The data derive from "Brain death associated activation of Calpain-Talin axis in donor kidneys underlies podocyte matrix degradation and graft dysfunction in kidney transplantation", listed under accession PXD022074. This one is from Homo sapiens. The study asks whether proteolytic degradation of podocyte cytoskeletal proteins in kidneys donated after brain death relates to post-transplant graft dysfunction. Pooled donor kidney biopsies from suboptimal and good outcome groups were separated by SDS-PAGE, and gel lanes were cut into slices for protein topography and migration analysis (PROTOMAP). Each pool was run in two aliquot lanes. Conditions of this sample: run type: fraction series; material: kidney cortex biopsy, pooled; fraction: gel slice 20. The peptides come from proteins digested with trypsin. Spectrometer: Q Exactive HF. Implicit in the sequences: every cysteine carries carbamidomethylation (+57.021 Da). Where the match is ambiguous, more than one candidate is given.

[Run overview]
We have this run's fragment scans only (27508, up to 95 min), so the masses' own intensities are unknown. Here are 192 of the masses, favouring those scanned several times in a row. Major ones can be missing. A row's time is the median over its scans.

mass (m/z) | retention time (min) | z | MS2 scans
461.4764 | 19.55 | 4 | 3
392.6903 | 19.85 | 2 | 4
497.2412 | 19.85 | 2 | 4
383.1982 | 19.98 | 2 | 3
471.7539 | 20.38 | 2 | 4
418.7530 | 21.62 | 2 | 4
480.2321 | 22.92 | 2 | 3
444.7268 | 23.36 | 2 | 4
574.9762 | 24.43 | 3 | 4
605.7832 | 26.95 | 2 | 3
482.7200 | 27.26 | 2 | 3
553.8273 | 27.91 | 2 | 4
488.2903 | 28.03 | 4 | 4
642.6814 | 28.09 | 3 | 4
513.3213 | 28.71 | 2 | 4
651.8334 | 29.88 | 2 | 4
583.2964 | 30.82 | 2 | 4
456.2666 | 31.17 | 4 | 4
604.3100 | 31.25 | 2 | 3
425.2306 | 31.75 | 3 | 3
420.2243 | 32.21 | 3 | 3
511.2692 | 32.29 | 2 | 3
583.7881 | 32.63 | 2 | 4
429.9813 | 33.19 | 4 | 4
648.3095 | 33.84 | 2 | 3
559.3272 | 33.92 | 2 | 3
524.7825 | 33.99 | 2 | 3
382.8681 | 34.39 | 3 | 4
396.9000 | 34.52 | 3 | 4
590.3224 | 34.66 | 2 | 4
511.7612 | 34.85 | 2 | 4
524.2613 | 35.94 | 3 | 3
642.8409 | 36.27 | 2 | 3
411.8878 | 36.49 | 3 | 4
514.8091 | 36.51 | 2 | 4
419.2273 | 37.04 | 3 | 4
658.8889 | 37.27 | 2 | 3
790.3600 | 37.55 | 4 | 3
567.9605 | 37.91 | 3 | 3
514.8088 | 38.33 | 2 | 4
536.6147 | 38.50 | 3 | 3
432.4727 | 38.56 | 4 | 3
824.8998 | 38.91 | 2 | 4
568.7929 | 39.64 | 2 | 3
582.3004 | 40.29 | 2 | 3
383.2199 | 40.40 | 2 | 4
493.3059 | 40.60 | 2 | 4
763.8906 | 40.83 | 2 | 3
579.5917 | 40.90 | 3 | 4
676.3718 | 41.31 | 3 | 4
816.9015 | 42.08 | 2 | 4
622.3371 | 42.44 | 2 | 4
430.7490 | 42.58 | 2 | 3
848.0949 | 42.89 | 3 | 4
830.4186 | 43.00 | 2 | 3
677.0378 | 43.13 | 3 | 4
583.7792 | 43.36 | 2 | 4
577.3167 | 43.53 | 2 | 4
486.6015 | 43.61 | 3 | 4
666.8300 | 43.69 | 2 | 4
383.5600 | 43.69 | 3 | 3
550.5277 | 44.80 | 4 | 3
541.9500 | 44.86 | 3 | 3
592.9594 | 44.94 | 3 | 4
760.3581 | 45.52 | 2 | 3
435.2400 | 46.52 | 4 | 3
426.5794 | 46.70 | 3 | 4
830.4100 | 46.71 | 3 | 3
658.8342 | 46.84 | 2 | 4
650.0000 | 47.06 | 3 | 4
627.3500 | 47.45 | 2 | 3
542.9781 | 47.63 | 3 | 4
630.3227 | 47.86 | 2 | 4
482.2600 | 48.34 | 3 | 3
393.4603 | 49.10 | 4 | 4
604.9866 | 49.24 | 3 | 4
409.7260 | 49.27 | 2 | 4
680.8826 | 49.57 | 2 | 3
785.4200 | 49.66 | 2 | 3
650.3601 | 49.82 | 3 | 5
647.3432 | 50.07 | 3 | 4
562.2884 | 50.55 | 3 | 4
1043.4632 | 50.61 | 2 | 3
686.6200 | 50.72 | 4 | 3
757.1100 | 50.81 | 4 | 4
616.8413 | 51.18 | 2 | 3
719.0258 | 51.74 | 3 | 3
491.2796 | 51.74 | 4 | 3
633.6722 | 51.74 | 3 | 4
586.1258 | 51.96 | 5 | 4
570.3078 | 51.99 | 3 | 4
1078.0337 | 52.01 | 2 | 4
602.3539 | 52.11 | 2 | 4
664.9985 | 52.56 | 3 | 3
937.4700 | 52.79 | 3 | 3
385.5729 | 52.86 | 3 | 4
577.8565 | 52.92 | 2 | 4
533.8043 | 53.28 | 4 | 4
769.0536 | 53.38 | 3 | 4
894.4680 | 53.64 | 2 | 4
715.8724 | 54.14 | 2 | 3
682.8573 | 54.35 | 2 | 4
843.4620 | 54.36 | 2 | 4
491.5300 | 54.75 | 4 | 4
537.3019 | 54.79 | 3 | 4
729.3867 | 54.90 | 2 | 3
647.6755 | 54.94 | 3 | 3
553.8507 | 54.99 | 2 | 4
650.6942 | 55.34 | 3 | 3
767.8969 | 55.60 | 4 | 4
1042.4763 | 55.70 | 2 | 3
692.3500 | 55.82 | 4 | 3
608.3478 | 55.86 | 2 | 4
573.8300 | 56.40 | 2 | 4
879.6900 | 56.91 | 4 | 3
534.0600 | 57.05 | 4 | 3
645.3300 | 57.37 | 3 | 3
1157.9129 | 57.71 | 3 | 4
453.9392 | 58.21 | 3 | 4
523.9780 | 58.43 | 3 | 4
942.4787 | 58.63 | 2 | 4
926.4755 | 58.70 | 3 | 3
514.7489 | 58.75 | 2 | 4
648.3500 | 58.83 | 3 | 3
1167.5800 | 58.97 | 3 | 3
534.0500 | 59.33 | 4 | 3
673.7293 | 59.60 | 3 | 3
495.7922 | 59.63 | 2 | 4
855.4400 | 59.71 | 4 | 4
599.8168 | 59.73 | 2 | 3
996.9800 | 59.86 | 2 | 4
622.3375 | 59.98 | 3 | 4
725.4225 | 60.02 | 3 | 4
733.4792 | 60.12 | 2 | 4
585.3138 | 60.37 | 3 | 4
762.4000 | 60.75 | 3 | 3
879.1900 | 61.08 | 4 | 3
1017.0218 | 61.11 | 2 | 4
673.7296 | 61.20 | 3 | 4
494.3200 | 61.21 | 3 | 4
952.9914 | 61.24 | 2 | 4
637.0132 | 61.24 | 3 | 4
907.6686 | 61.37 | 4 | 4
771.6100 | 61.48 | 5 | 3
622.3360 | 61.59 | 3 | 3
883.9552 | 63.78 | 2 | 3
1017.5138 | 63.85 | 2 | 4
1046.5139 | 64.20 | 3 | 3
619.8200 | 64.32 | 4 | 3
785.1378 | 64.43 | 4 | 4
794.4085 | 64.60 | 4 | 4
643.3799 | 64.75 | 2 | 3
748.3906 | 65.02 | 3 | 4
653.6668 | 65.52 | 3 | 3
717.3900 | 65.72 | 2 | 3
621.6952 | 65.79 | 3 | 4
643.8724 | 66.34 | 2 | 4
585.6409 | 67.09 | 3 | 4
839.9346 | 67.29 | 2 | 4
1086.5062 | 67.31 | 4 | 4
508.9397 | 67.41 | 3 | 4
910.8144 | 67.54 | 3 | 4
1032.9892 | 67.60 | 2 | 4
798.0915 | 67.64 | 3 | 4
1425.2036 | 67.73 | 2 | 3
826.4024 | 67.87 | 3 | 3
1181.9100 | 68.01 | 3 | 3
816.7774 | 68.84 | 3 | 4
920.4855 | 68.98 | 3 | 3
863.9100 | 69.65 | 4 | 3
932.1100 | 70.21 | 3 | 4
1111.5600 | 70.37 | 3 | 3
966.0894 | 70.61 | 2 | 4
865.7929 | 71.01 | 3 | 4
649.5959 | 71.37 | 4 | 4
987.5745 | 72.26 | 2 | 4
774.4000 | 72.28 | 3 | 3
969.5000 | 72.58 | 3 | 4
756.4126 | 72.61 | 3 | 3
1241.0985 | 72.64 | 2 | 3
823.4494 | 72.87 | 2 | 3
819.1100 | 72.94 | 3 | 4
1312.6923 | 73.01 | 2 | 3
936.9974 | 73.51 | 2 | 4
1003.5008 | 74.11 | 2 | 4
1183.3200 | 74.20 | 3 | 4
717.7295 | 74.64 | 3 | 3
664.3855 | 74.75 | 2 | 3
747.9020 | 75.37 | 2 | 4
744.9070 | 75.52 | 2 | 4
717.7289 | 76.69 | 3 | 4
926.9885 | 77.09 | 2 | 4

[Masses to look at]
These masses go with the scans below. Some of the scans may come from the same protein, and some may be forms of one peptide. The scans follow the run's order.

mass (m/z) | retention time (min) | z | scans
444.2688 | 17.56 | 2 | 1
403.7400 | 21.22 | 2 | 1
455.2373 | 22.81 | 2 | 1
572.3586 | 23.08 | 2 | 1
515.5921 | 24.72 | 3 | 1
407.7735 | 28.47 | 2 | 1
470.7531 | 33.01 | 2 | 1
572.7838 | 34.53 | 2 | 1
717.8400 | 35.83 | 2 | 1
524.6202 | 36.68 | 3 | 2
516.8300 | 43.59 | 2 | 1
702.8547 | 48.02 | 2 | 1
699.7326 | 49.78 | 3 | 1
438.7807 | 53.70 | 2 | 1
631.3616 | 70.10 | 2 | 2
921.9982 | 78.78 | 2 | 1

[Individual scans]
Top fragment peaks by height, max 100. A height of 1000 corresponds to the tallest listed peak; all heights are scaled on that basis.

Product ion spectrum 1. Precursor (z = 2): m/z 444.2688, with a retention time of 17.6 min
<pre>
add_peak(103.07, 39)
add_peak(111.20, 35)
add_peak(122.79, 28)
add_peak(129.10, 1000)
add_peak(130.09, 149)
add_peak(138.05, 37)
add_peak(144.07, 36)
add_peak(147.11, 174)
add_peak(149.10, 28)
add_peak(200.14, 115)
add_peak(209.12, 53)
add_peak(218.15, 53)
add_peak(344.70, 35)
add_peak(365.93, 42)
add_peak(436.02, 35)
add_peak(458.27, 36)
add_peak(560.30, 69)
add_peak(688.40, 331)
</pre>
Best match: AKKDNLAK (fairly confident)
Fragment annotation: 129.10 = y_1-H2O, 688.40 = y_6, 147.11 = y_1, 130.09 = y_1-NH3, 200.14 = b_2, 560.30 = y_5, 218.15 = y_2, 344.70 = y_6^2

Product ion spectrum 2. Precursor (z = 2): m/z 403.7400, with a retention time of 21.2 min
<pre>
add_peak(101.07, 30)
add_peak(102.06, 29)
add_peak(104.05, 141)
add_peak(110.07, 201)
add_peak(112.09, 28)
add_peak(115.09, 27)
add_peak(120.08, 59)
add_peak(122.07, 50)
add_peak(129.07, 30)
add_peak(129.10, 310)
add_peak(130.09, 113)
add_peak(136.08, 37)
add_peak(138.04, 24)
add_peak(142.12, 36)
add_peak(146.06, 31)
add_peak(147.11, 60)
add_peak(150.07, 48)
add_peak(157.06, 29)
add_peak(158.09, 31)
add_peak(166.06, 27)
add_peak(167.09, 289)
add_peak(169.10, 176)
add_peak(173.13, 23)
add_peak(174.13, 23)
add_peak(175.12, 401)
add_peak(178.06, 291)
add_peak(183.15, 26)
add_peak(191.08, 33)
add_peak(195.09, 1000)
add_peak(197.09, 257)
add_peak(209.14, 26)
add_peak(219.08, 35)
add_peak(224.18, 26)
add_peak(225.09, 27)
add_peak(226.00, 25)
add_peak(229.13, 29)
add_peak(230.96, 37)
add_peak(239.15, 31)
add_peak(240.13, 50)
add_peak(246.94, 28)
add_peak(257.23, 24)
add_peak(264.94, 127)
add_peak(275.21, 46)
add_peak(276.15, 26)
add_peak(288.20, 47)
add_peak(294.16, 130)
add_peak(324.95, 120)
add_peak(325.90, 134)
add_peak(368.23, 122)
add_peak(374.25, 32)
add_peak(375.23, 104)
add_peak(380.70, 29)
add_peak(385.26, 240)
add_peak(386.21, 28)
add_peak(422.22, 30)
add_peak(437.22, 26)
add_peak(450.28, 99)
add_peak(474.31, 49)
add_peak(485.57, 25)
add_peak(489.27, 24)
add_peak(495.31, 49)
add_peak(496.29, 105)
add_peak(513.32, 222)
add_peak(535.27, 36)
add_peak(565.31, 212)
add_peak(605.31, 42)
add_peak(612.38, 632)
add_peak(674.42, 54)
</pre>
Best match: HGRAPLR (fairly confident)
Protein: WASP homolog-associated protein with actin, membranes and microtubules (WHAMM, Q8TF30)
Fragment annotation: 195.09 = b_2, 175.12 = y_1, 167.09 = a_2, 385.26 = y_3, 110.07 = Imm-H, 169.10 = internal-AP, 368.23 = y_3-NH3, 288.20 = y_2, 158.09 = y_1-NH3, 422.22 = b_4, 112.09 = Imm-R-NH3

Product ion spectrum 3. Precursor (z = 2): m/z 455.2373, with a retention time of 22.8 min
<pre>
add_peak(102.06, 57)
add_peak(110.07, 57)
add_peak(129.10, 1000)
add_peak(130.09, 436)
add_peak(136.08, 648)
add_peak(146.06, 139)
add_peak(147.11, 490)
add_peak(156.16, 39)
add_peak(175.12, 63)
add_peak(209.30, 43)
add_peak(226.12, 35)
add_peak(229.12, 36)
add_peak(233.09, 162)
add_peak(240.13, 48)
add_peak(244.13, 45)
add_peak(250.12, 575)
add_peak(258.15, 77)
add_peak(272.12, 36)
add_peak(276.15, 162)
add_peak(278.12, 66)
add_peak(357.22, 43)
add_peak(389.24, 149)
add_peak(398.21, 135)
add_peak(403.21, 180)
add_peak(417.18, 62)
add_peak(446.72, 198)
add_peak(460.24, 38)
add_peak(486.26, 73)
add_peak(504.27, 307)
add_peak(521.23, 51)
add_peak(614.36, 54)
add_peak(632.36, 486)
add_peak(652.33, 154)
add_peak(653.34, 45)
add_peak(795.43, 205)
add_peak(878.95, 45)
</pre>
Best match: NYKDLEK (confident)
Protein: Mitochondrial transcription rescue factor 1 (MTRES1, Q9P0P8)
Fragment annotation: 129.10 = y_1-H2O, 136.08 = Imm-Y, 250.12 = a_2, 147.11 = y_1, 632.36 = y_5, 130.09 = y_1-NH3, 504.27 = y_4, 795.43 = y_6, 446.72 = parent-NH3^2, 276.15 = y_2, 389.24 = y_3, 398.21 = y_6^2, 258.15 = y_2-H2O, 486.26 = y_4-H2O, 278.12 = b_2, 102.06 = Imm-E, 614.36 = y_5-H2O, 521.23 = b_4, 244.13 = internal-KD, 357.22 = internal-KDL

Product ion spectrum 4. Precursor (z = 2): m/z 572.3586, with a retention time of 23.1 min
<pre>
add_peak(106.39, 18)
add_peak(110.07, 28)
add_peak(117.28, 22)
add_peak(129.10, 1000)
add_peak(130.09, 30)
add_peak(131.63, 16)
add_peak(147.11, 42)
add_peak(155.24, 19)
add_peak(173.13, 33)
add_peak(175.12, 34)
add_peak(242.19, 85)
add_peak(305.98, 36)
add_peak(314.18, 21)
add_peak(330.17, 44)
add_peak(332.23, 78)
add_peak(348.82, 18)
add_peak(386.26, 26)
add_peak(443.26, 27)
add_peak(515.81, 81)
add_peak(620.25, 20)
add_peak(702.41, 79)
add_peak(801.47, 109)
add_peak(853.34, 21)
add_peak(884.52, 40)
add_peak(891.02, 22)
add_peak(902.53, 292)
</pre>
Best match: IKTVELQGKK (confident)
Protein: Ras-related protein Rab-10 (RAB10, P61026)
Fragment annotation: 129.10 = y_1-H2O, 902.53 = y_8, 801.47 = y_7, 242.19 = b_2, 515.81 = y_9^2, 702.41 = y_6, 332.23 = y_3, 330.17 = internal-TVE, 147.11 = y_1, 884.52 = y_8-H2O, 130.09 = y_1-NH3, 443.26 = y_4-NH3, 314.18 = internal-QGK

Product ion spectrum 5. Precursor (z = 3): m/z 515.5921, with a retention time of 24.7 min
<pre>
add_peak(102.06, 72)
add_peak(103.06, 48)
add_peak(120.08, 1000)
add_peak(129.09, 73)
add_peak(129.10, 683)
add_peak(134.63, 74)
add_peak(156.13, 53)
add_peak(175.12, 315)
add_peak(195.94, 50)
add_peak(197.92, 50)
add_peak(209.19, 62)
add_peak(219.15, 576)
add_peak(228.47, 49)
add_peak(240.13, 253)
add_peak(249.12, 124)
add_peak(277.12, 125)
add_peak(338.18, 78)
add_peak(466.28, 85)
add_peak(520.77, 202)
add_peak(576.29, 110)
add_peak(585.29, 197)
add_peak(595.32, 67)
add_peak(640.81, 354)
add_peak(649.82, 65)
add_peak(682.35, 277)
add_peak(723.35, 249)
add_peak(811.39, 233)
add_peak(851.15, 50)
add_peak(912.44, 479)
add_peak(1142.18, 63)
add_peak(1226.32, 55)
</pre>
Best match: VFEEKTESEKYR (confident)
Protein: Mitochondrial transcription rescue factor 1 (MTRES1, Q9P0P8)
Fragment annotation: 120.08 = Imm-F, 219.15 = a_2, 912.44 = y_7, 640.81 = y_10-H2O^2, 175.12 = y_1, 682.35 = y_5, 723.35 = y_11^2, 811.39 = y_6, 520.77 = y_8^2, 585.29 = y_9^2, 277.12 = internal-FE, 249.12 = internal-FE-CO, 576.29 = y_9-H2O^2, 466.28 = y_3, 338.18 = y_2, 102.06 = Imm-E, 595.32 = y_4, 649.82 = y_10^2

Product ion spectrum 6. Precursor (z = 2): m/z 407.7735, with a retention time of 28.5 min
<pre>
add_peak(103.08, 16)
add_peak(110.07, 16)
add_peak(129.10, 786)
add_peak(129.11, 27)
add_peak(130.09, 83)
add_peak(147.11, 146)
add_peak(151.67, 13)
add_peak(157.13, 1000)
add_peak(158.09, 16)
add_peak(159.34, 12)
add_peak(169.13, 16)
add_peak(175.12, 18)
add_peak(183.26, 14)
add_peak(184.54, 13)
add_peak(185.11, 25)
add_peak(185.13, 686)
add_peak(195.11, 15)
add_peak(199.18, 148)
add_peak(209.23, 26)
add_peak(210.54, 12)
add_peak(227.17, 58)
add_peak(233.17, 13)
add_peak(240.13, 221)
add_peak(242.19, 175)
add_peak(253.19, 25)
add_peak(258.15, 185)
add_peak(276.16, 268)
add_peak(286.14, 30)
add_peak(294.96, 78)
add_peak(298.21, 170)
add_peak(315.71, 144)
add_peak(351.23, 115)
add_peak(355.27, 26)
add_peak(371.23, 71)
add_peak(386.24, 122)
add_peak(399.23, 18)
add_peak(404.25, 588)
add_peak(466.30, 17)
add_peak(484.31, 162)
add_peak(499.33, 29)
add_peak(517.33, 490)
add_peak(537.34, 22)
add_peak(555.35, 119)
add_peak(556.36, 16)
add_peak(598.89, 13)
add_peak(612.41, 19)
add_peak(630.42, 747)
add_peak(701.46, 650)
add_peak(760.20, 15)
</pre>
Best match: LALIKEK (tentative); or IALIKEK (tentative)
Protein: Glutathione S-transferase A1 (GSTA1, P08263) (or a close relative)
Fragment annotation under the best match: 157.13 = a_2, 129.10 = y_1-H2O, 630.42 = y_5, 185.13 = b_2, 701.46 = y_6, 404.25 = y_3, 517.33 = y_4, 276.16 = y_2, 258.15 = y_2-H2O, 242.19 = internal-IK, 298.21 = b_3, 484.31 = internal-LIKE, 199.18 = internal-LI-CO, 147.11 = y_1, 315.71 = y_5^2, 386.24 = y_3-H2O, 351.23 = y_6^2, 130.09 = y_1-NH3, 371.23 = internal-IKE, 227.17 = internal-LI, 499.33 = y_4-H2O, 355.27 = internal-LIK, 612.41 = y_5-H2O

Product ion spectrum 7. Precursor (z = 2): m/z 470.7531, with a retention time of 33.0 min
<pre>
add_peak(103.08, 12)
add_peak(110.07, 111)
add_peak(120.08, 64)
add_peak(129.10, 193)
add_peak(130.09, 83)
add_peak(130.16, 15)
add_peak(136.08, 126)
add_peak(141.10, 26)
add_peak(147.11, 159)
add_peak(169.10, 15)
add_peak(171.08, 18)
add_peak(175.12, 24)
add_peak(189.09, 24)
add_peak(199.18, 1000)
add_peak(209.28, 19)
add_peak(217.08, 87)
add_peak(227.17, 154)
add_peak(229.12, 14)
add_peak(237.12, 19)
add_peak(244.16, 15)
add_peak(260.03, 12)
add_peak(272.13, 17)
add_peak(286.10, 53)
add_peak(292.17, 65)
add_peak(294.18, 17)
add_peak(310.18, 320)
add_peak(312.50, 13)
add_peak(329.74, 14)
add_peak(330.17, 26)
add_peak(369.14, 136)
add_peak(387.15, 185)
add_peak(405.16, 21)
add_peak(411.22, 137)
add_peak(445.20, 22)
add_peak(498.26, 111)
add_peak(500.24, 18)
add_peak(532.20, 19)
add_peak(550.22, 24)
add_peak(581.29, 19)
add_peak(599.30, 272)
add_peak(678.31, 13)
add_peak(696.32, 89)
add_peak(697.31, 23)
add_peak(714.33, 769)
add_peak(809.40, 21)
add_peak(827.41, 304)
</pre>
Best match: LLDTSTYK (confident)
Protein: Phosphomevalonate kinase (PMVK, Q15126)
Fragment annotation: 199.18 = a_2, 714.33 = y_6, 310.18 = y_2, 827.41 = y_7, 599.30 = y_5, 129.10 = y_1-H2O, 147.11 = y_1, 227.17 = b_2, 411.22 = y_3, 136.08 = Imm-Y, 498.26 = y_4, 696.32 = y_6-H2O, 217.08 = internal-DT, 130.09 = y_1-NH3, 292.17 = y_2-H2O, 330.17 = internal-LDT, 189.09 = internal-TS, 697.31 = y_6-NH3, 405.16 = internal-DTST, 809.40 = y_7-H2O, 171.08 = internal-TS-H2O, 229.12 = internal-LD

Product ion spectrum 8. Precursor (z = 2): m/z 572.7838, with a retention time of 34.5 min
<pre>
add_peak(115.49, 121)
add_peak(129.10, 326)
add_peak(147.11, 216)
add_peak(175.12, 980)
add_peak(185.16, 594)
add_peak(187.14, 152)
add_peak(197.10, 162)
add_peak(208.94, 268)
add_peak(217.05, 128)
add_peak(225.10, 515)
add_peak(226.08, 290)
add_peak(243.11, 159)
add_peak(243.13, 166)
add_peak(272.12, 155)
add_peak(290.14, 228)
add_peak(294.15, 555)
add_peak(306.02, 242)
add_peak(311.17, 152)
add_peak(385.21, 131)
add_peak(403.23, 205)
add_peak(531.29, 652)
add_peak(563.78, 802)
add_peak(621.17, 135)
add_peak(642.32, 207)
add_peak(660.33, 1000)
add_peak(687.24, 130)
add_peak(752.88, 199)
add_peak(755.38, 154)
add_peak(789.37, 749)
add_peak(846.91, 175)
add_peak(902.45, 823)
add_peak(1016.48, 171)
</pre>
Best match: QNLEEQLDR (confident)
Protein: Protein LZIC (LZIC, Q8WZA0)
Fragment annotation: 660.33 = y_5, 175.12 = y_1, 902.45 = y_7, 563.78 = parent-H2O^2, 789.37 = y_6, 531.29 = y_4, 225.10 = b_2-H2O, 226.08 = b_2-NH3, 290.14 = y_2, 642.32 = y_5-H2O, 403.23 = y_3, 243.13 = internal-LE, 243.11 = b_2

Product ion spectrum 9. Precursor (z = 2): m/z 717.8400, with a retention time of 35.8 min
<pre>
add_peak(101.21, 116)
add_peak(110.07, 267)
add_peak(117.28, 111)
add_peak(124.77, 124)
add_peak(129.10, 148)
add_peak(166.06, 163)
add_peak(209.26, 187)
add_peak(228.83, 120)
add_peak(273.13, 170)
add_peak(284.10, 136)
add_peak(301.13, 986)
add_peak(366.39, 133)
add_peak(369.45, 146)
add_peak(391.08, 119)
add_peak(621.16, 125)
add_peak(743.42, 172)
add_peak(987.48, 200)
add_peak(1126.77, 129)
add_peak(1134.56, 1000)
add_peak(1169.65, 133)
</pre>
Best match: YHFEDVGGVQGAR (fairly confident)
Protein: Ran guanine nucleotide release factor (RANGRF, Q9HD47)
Fragment annotation: 1134.56 = y_11, 301.13 = b_2, 110.07 = Imm-H, 987.48 = y_10, 743.42 = y_8, 273.13 = a_2

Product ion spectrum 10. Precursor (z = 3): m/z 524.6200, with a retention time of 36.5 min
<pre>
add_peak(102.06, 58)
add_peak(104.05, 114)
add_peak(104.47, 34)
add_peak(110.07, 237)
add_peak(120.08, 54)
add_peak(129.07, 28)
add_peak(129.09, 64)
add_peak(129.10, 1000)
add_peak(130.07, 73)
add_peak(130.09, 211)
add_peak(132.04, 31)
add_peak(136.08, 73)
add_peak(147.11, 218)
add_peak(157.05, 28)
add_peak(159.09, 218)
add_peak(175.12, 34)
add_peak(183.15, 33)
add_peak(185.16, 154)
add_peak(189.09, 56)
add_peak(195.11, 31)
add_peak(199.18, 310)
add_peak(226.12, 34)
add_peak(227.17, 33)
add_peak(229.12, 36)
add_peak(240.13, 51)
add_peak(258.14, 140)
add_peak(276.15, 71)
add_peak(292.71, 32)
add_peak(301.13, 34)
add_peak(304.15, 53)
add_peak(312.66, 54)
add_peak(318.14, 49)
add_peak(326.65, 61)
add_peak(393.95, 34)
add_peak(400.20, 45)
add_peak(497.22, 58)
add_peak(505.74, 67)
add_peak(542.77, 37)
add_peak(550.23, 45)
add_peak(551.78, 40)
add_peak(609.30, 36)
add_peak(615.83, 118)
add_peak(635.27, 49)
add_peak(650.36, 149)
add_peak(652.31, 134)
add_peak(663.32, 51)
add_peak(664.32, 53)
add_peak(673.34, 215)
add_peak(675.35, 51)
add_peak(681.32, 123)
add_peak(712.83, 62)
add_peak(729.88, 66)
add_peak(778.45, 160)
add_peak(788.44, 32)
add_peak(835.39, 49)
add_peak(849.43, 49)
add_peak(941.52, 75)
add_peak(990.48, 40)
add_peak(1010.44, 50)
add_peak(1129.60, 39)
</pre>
Against scan 7, this peptide measures about 631.35 Da heavier. Recurring here: that scan's b_2 and y_1. Shifted by that mass: scan 7's y_2 to 941.52 (y_7 here), y_4 to 1129.60 (y_9 here).
Best match: LLDTSTYKEAFRK (confident)
Protein: Phosphomevalonate kinase (PMVK, Q15126)
Fragment annotation: 129.10 = y_1-H2O, 199.18 = a_2, 147.11 = y_1, 673.34 = y_11^2, 130.09 = y_1-NH3, 778.45 = y_6, 650.36 = y_5, 615.83 = y_10^2, 941.52 = y_7, 136.08 = Imm-Y, 729.88 = y_12^2, 102.06 = Imm-E, 120.08 = Imm-F, 664.32 = y_11-H2O^2, 1129.60 = y_9, 227.17 = b_2

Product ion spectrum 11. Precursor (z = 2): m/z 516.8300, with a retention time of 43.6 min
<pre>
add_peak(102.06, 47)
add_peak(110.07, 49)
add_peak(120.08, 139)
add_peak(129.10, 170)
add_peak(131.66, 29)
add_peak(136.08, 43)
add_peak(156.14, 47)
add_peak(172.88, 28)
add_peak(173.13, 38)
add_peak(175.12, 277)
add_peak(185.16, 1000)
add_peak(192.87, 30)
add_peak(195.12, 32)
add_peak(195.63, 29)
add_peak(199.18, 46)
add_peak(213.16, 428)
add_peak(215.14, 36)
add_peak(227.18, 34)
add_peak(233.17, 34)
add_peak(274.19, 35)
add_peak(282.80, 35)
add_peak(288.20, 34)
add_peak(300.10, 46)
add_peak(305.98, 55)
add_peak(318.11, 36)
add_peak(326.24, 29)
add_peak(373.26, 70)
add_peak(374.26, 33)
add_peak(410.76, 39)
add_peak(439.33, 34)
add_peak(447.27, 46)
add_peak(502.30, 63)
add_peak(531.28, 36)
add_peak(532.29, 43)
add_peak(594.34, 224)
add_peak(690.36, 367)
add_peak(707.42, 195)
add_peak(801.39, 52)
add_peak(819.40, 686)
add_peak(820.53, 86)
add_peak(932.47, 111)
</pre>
Best match: LVLLFSGKR (confident)
Protein: Phosphomevalonate kinase (PMVK, Q15126)
Fragment annotation: 185.16 = a_2, 213.16 = b_2, 175.12 = y_1, 594.34 = y_5, 707.42 = y_6, 120.08 = Imm-F, 447.27 = y_4, 199.18 = internal-LL-CO, 410.76 = y_7^2, 439.33 = b_4, 227.18 = internal-LL, 326.24 = b_3

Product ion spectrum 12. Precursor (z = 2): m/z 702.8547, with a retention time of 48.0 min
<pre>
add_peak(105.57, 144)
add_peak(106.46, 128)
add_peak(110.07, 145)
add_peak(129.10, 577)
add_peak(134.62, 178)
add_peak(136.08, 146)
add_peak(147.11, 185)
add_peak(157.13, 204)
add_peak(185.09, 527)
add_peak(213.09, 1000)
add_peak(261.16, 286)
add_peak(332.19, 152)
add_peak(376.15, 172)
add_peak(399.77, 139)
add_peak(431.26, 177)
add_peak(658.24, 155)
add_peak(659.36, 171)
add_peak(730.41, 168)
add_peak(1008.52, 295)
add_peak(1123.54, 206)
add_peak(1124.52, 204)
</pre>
Best match: LAPDYDALDVANK (confident)
Protein: Large ribosomal subunit protein uL23 (RPL23A, P62750)
Fragment annotation: 129.10 = y_1-H2O, 1008.52 = y_9, 261.16 = y_2, 1123.54 = y_10, 157.13 = a_2, 147.11 = y_1, 431.26 = y_4, 376.15 = internal-PDY, 659.36 = y_6, 730.41 = y_7, 332.19 = y_3, 136.08 = Imm-Y

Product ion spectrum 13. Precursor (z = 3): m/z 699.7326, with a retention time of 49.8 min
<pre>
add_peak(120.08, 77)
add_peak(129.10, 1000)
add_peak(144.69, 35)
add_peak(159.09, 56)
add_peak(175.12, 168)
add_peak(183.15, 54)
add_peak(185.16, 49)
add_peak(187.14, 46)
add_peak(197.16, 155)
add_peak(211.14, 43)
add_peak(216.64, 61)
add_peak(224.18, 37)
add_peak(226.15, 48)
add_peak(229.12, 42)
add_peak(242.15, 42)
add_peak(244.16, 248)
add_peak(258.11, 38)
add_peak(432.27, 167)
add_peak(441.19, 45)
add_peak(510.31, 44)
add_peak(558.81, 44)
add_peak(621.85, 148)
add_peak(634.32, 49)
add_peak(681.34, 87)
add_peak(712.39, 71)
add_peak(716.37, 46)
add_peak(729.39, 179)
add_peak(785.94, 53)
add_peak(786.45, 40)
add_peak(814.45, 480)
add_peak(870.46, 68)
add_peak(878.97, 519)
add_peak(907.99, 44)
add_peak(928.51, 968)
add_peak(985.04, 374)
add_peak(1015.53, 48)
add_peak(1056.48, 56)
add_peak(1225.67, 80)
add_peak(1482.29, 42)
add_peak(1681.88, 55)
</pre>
Best match: KIVEGISQPIWLVSDTRR (confident)
Protein: Phosphomevalonate kinase (PMVK, Q15126)
Fragment annotation: 928.51 = y_16^2, 878.97 = y_15^2, 814.45 = y_14^2, 985.04 = y_17^2, 729.39 = y_12^2, 175.12 = y_1, 432.27 = y_3, 621.85 = y_10^2, 1225.67 = y_10-NH3, 870.46 = y_15-NH3^2, 216.64 = y_3^2, 159.09 = Imm-W, 183.15 = internal-PI-CO, 785.94 = y_13^2, 634.32 = y_5, 1015.53 = y_8-NH3, 716.37 = y_6-NH3, 211.14 = internal-PI, 229.12 = internal-VE, 224.18 = b_2-H2O

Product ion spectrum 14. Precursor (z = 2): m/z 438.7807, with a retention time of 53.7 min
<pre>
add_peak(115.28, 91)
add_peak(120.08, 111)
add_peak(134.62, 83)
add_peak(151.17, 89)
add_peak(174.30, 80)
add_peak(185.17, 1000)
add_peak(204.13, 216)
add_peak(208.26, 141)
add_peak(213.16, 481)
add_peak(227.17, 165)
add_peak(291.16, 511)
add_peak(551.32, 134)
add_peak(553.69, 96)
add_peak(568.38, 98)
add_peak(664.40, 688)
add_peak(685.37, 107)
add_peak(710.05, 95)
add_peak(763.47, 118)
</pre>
Compared with scan 11, the neutral mass is about 156.10 Da lighter. Recurring here: that scan's b_2. Shifted by that mass: scan 11's y_4 to 291.16 (y_3 here), y_6 to 551.32 (y_5 here).
Best match: LVLLFSGK (confident)
Protein: Phosphomevalonate kinase (PMVK, Q15126)
Fragment annotation: 185.17 = a_2, 664.40 = y_6, 291.16 = y_3, 213.16 = b_2, 204.13 = y_2, 227.17 = internal-LL, 551.32 = y_5, 763.47 = y_7, 120.08 = Imm-F, 568.38 = b_5-H2O

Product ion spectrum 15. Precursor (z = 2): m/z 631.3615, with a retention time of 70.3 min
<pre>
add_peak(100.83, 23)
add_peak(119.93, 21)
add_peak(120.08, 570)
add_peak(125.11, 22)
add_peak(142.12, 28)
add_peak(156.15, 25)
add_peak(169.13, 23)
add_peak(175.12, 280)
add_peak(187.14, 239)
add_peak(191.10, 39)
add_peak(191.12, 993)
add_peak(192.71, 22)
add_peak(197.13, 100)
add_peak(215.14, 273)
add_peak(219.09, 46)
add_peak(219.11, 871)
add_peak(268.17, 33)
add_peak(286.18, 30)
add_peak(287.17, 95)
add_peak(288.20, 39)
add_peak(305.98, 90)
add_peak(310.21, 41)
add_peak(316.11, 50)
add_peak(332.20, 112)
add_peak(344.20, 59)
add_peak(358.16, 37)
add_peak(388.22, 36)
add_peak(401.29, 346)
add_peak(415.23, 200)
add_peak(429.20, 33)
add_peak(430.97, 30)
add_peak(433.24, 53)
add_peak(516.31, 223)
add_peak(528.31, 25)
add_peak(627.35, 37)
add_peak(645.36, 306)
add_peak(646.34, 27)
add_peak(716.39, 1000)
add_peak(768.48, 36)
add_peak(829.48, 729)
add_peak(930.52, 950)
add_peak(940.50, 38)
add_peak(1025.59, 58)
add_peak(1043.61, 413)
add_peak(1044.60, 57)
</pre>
Best match: AFLTLAEDILR (confident)
Protein: Ras-related protein Rab-10 (RAB10, P61026)
Fragment annotation: 716.39 = y_6, 191.12 = a_2, 930.52 = y_8, 219.11 = b_2, 829.48 = y_7, 120.08 = Imm-F, 1043.61 = y_9, 401.29 = y_3, 645.36 = y_5, 175.12 = y_1, 215.14 = internal-LT, 187.14 = internal-LT-CO, 516.31 = y_4, 415.23 = b_4-H2O, 332.20 = b_3, 197.13 = internal-LT-H2O, 1025.59 = y_9-H2O, 433.24 = b_4, 316.11 = internal-AED, 288.20 = y_2, 627.35 = y_5-H2O, 358.16 = internal-EDI, 268.17 = internal-TLA-H2O, 429.20 = internal-LAED, 286.18 = internal-TLA, 528.31 = b_5-H2O

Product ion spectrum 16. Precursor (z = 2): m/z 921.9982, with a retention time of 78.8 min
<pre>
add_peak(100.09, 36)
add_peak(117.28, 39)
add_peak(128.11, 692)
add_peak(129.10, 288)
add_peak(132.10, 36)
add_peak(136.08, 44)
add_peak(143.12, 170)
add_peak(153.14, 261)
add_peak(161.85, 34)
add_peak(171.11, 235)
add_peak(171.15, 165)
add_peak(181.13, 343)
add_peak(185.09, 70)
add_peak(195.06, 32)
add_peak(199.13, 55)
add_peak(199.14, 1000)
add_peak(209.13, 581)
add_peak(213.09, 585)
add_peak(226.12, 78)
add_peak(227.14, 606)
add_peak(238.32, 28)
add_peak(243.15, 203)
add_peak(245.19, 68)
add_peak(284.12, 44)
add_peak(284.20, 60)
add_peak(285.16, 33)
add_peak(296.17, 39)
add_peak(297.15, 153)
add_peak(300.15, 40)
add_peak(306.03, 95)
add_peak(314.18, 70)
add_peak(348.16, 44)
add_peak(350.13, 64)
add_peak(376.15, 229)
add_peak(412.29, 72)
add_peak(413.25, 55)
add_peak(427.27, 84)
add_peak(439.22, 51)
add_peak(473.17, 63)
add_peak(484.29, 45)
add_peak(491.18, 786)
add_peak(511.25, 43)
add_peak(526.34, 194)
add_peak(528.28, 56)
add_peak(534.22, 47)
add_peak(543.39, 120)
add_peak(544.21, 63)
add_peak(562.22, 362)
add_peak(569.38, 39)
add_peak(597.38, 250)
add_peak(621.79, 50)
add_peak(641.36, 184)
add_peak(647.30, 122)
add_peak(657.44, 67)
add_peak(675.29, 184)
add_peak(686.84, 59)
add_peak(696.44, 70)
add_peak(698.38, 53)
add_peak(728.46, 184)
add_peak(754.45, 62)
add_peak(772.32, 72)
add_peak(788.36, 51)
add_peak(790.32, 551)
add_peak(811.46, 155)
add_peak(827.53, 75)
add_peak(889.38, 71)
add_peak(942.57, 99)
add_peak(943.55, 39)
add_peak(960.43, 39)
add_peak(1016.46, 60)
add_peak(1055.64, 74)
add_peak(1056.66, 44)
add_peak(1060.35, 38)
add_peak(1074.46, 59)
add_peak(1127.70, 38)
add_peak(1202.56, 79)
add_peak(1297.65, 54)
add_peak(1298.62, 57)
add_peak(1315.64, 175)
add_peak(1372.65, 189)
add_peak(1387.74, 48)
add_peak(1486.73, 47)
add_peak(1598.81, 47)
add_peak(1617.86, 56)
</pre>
Best match: [Acetyl]-LAPDYDALDVANKIGII (fairly confident)
Protein: Large ribosomal subunit protein uL23 (RPL23A, P62750)
Fragment annotation: 199.14 = a_2, 491.18 = internal-PDYD, 128.11 = a_1, 227.14 = b_2, 209.13 = b_2-H2O, 562.22 = internal-PDYDA, 376.15 = internal-PDY, 675.29 = internal-PDYDAL, 728.46 = y_7, 543.39 = y_5, 942.57 = y_9, 427.27 = internal-ANKI, 827.53 = y_8, 1055.64 = y_10, 412.29 = internal-KIGI, 314.18 = internal-ANK, 245.19 = y_2, 657.44 = y_6, 350.13 = internal-YDA, 284.20 = y_3-H2O, 1016.46 = b_9, 788.36 = b_7, 439.22 = b_4, 1387.74 = y_13-NH3, 1598.81 = b_15, 136.08 = Imm-Y, 284.12 = internal-APD, 300.15 = internal-DAL, 132.10 = y_1, 285.16 = internal-VAN

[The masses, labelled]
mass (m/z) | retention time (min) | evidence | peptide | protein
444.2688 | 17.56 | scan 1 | AKKDNLAK | -
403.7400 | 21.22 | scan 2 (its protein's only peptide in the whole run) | HGRAPLR | WHAMM (rests on one peptide)
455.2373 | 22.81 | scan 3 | NYKDLEK | MTRES1
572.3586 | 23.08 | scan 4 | IKTVELQGKK | RAB10
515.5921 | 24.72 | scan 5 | VFEEKTESEKYR | MTRES1
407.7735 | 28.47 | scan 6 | LALIKEK (I or L uncertain) | GSTA1 (or a close relative)
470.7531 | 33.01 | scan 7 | LLDTSTYK | PMVK
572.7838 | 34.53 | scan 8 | QNLEEQLDR | LZIC
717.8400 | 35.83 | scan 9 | YHFEDVGGVQGAR | RANGRF
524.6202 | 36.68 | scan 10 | LLDTSTYKEAFRK | PMVK
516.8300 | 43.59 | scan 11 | LVLLFSGKR | PMVK
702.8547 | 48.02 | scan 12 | LAPDYDALDVANK | RPL23A
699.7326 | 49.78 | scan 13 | KIVEGISQPIWLVSDTRR | PMVK
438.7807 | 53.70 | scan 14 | LVLLFSGK | PMVK
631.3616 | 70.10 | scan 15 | AFLTLAEDILR | RAB10
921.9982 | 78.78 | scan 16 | [Acetyl]-LAPDYDALDVANKIGII | RPL23A

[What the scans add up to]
- Scans 3 and 5: 2 peptides of Mitochondrial transcription rescue factor 1 (MTRES1, Q9P0P8). These scans cover residues 131-137 and 211-222 of its 240 residues.
- Scans 4 and 15: 2 peptides of Ras-related protein Rab-10 (RAB10, P61026). These scans cover residues 48-57 and 162-172 of its 200 residues.
- Scans 7, 10, 11, 13 and 14: 5 peptides of Phosphomevalonate kinase (PMVK, Q15126). These scans cover residues 10-18, 62-74 and 94-111 of its 192 residues.
- Scans 12 and 16: 2 peptides of Large ribosomal subunit protein uL23 (RPL23A, P62750). These scans cover residues 140-156 of its 156 residues.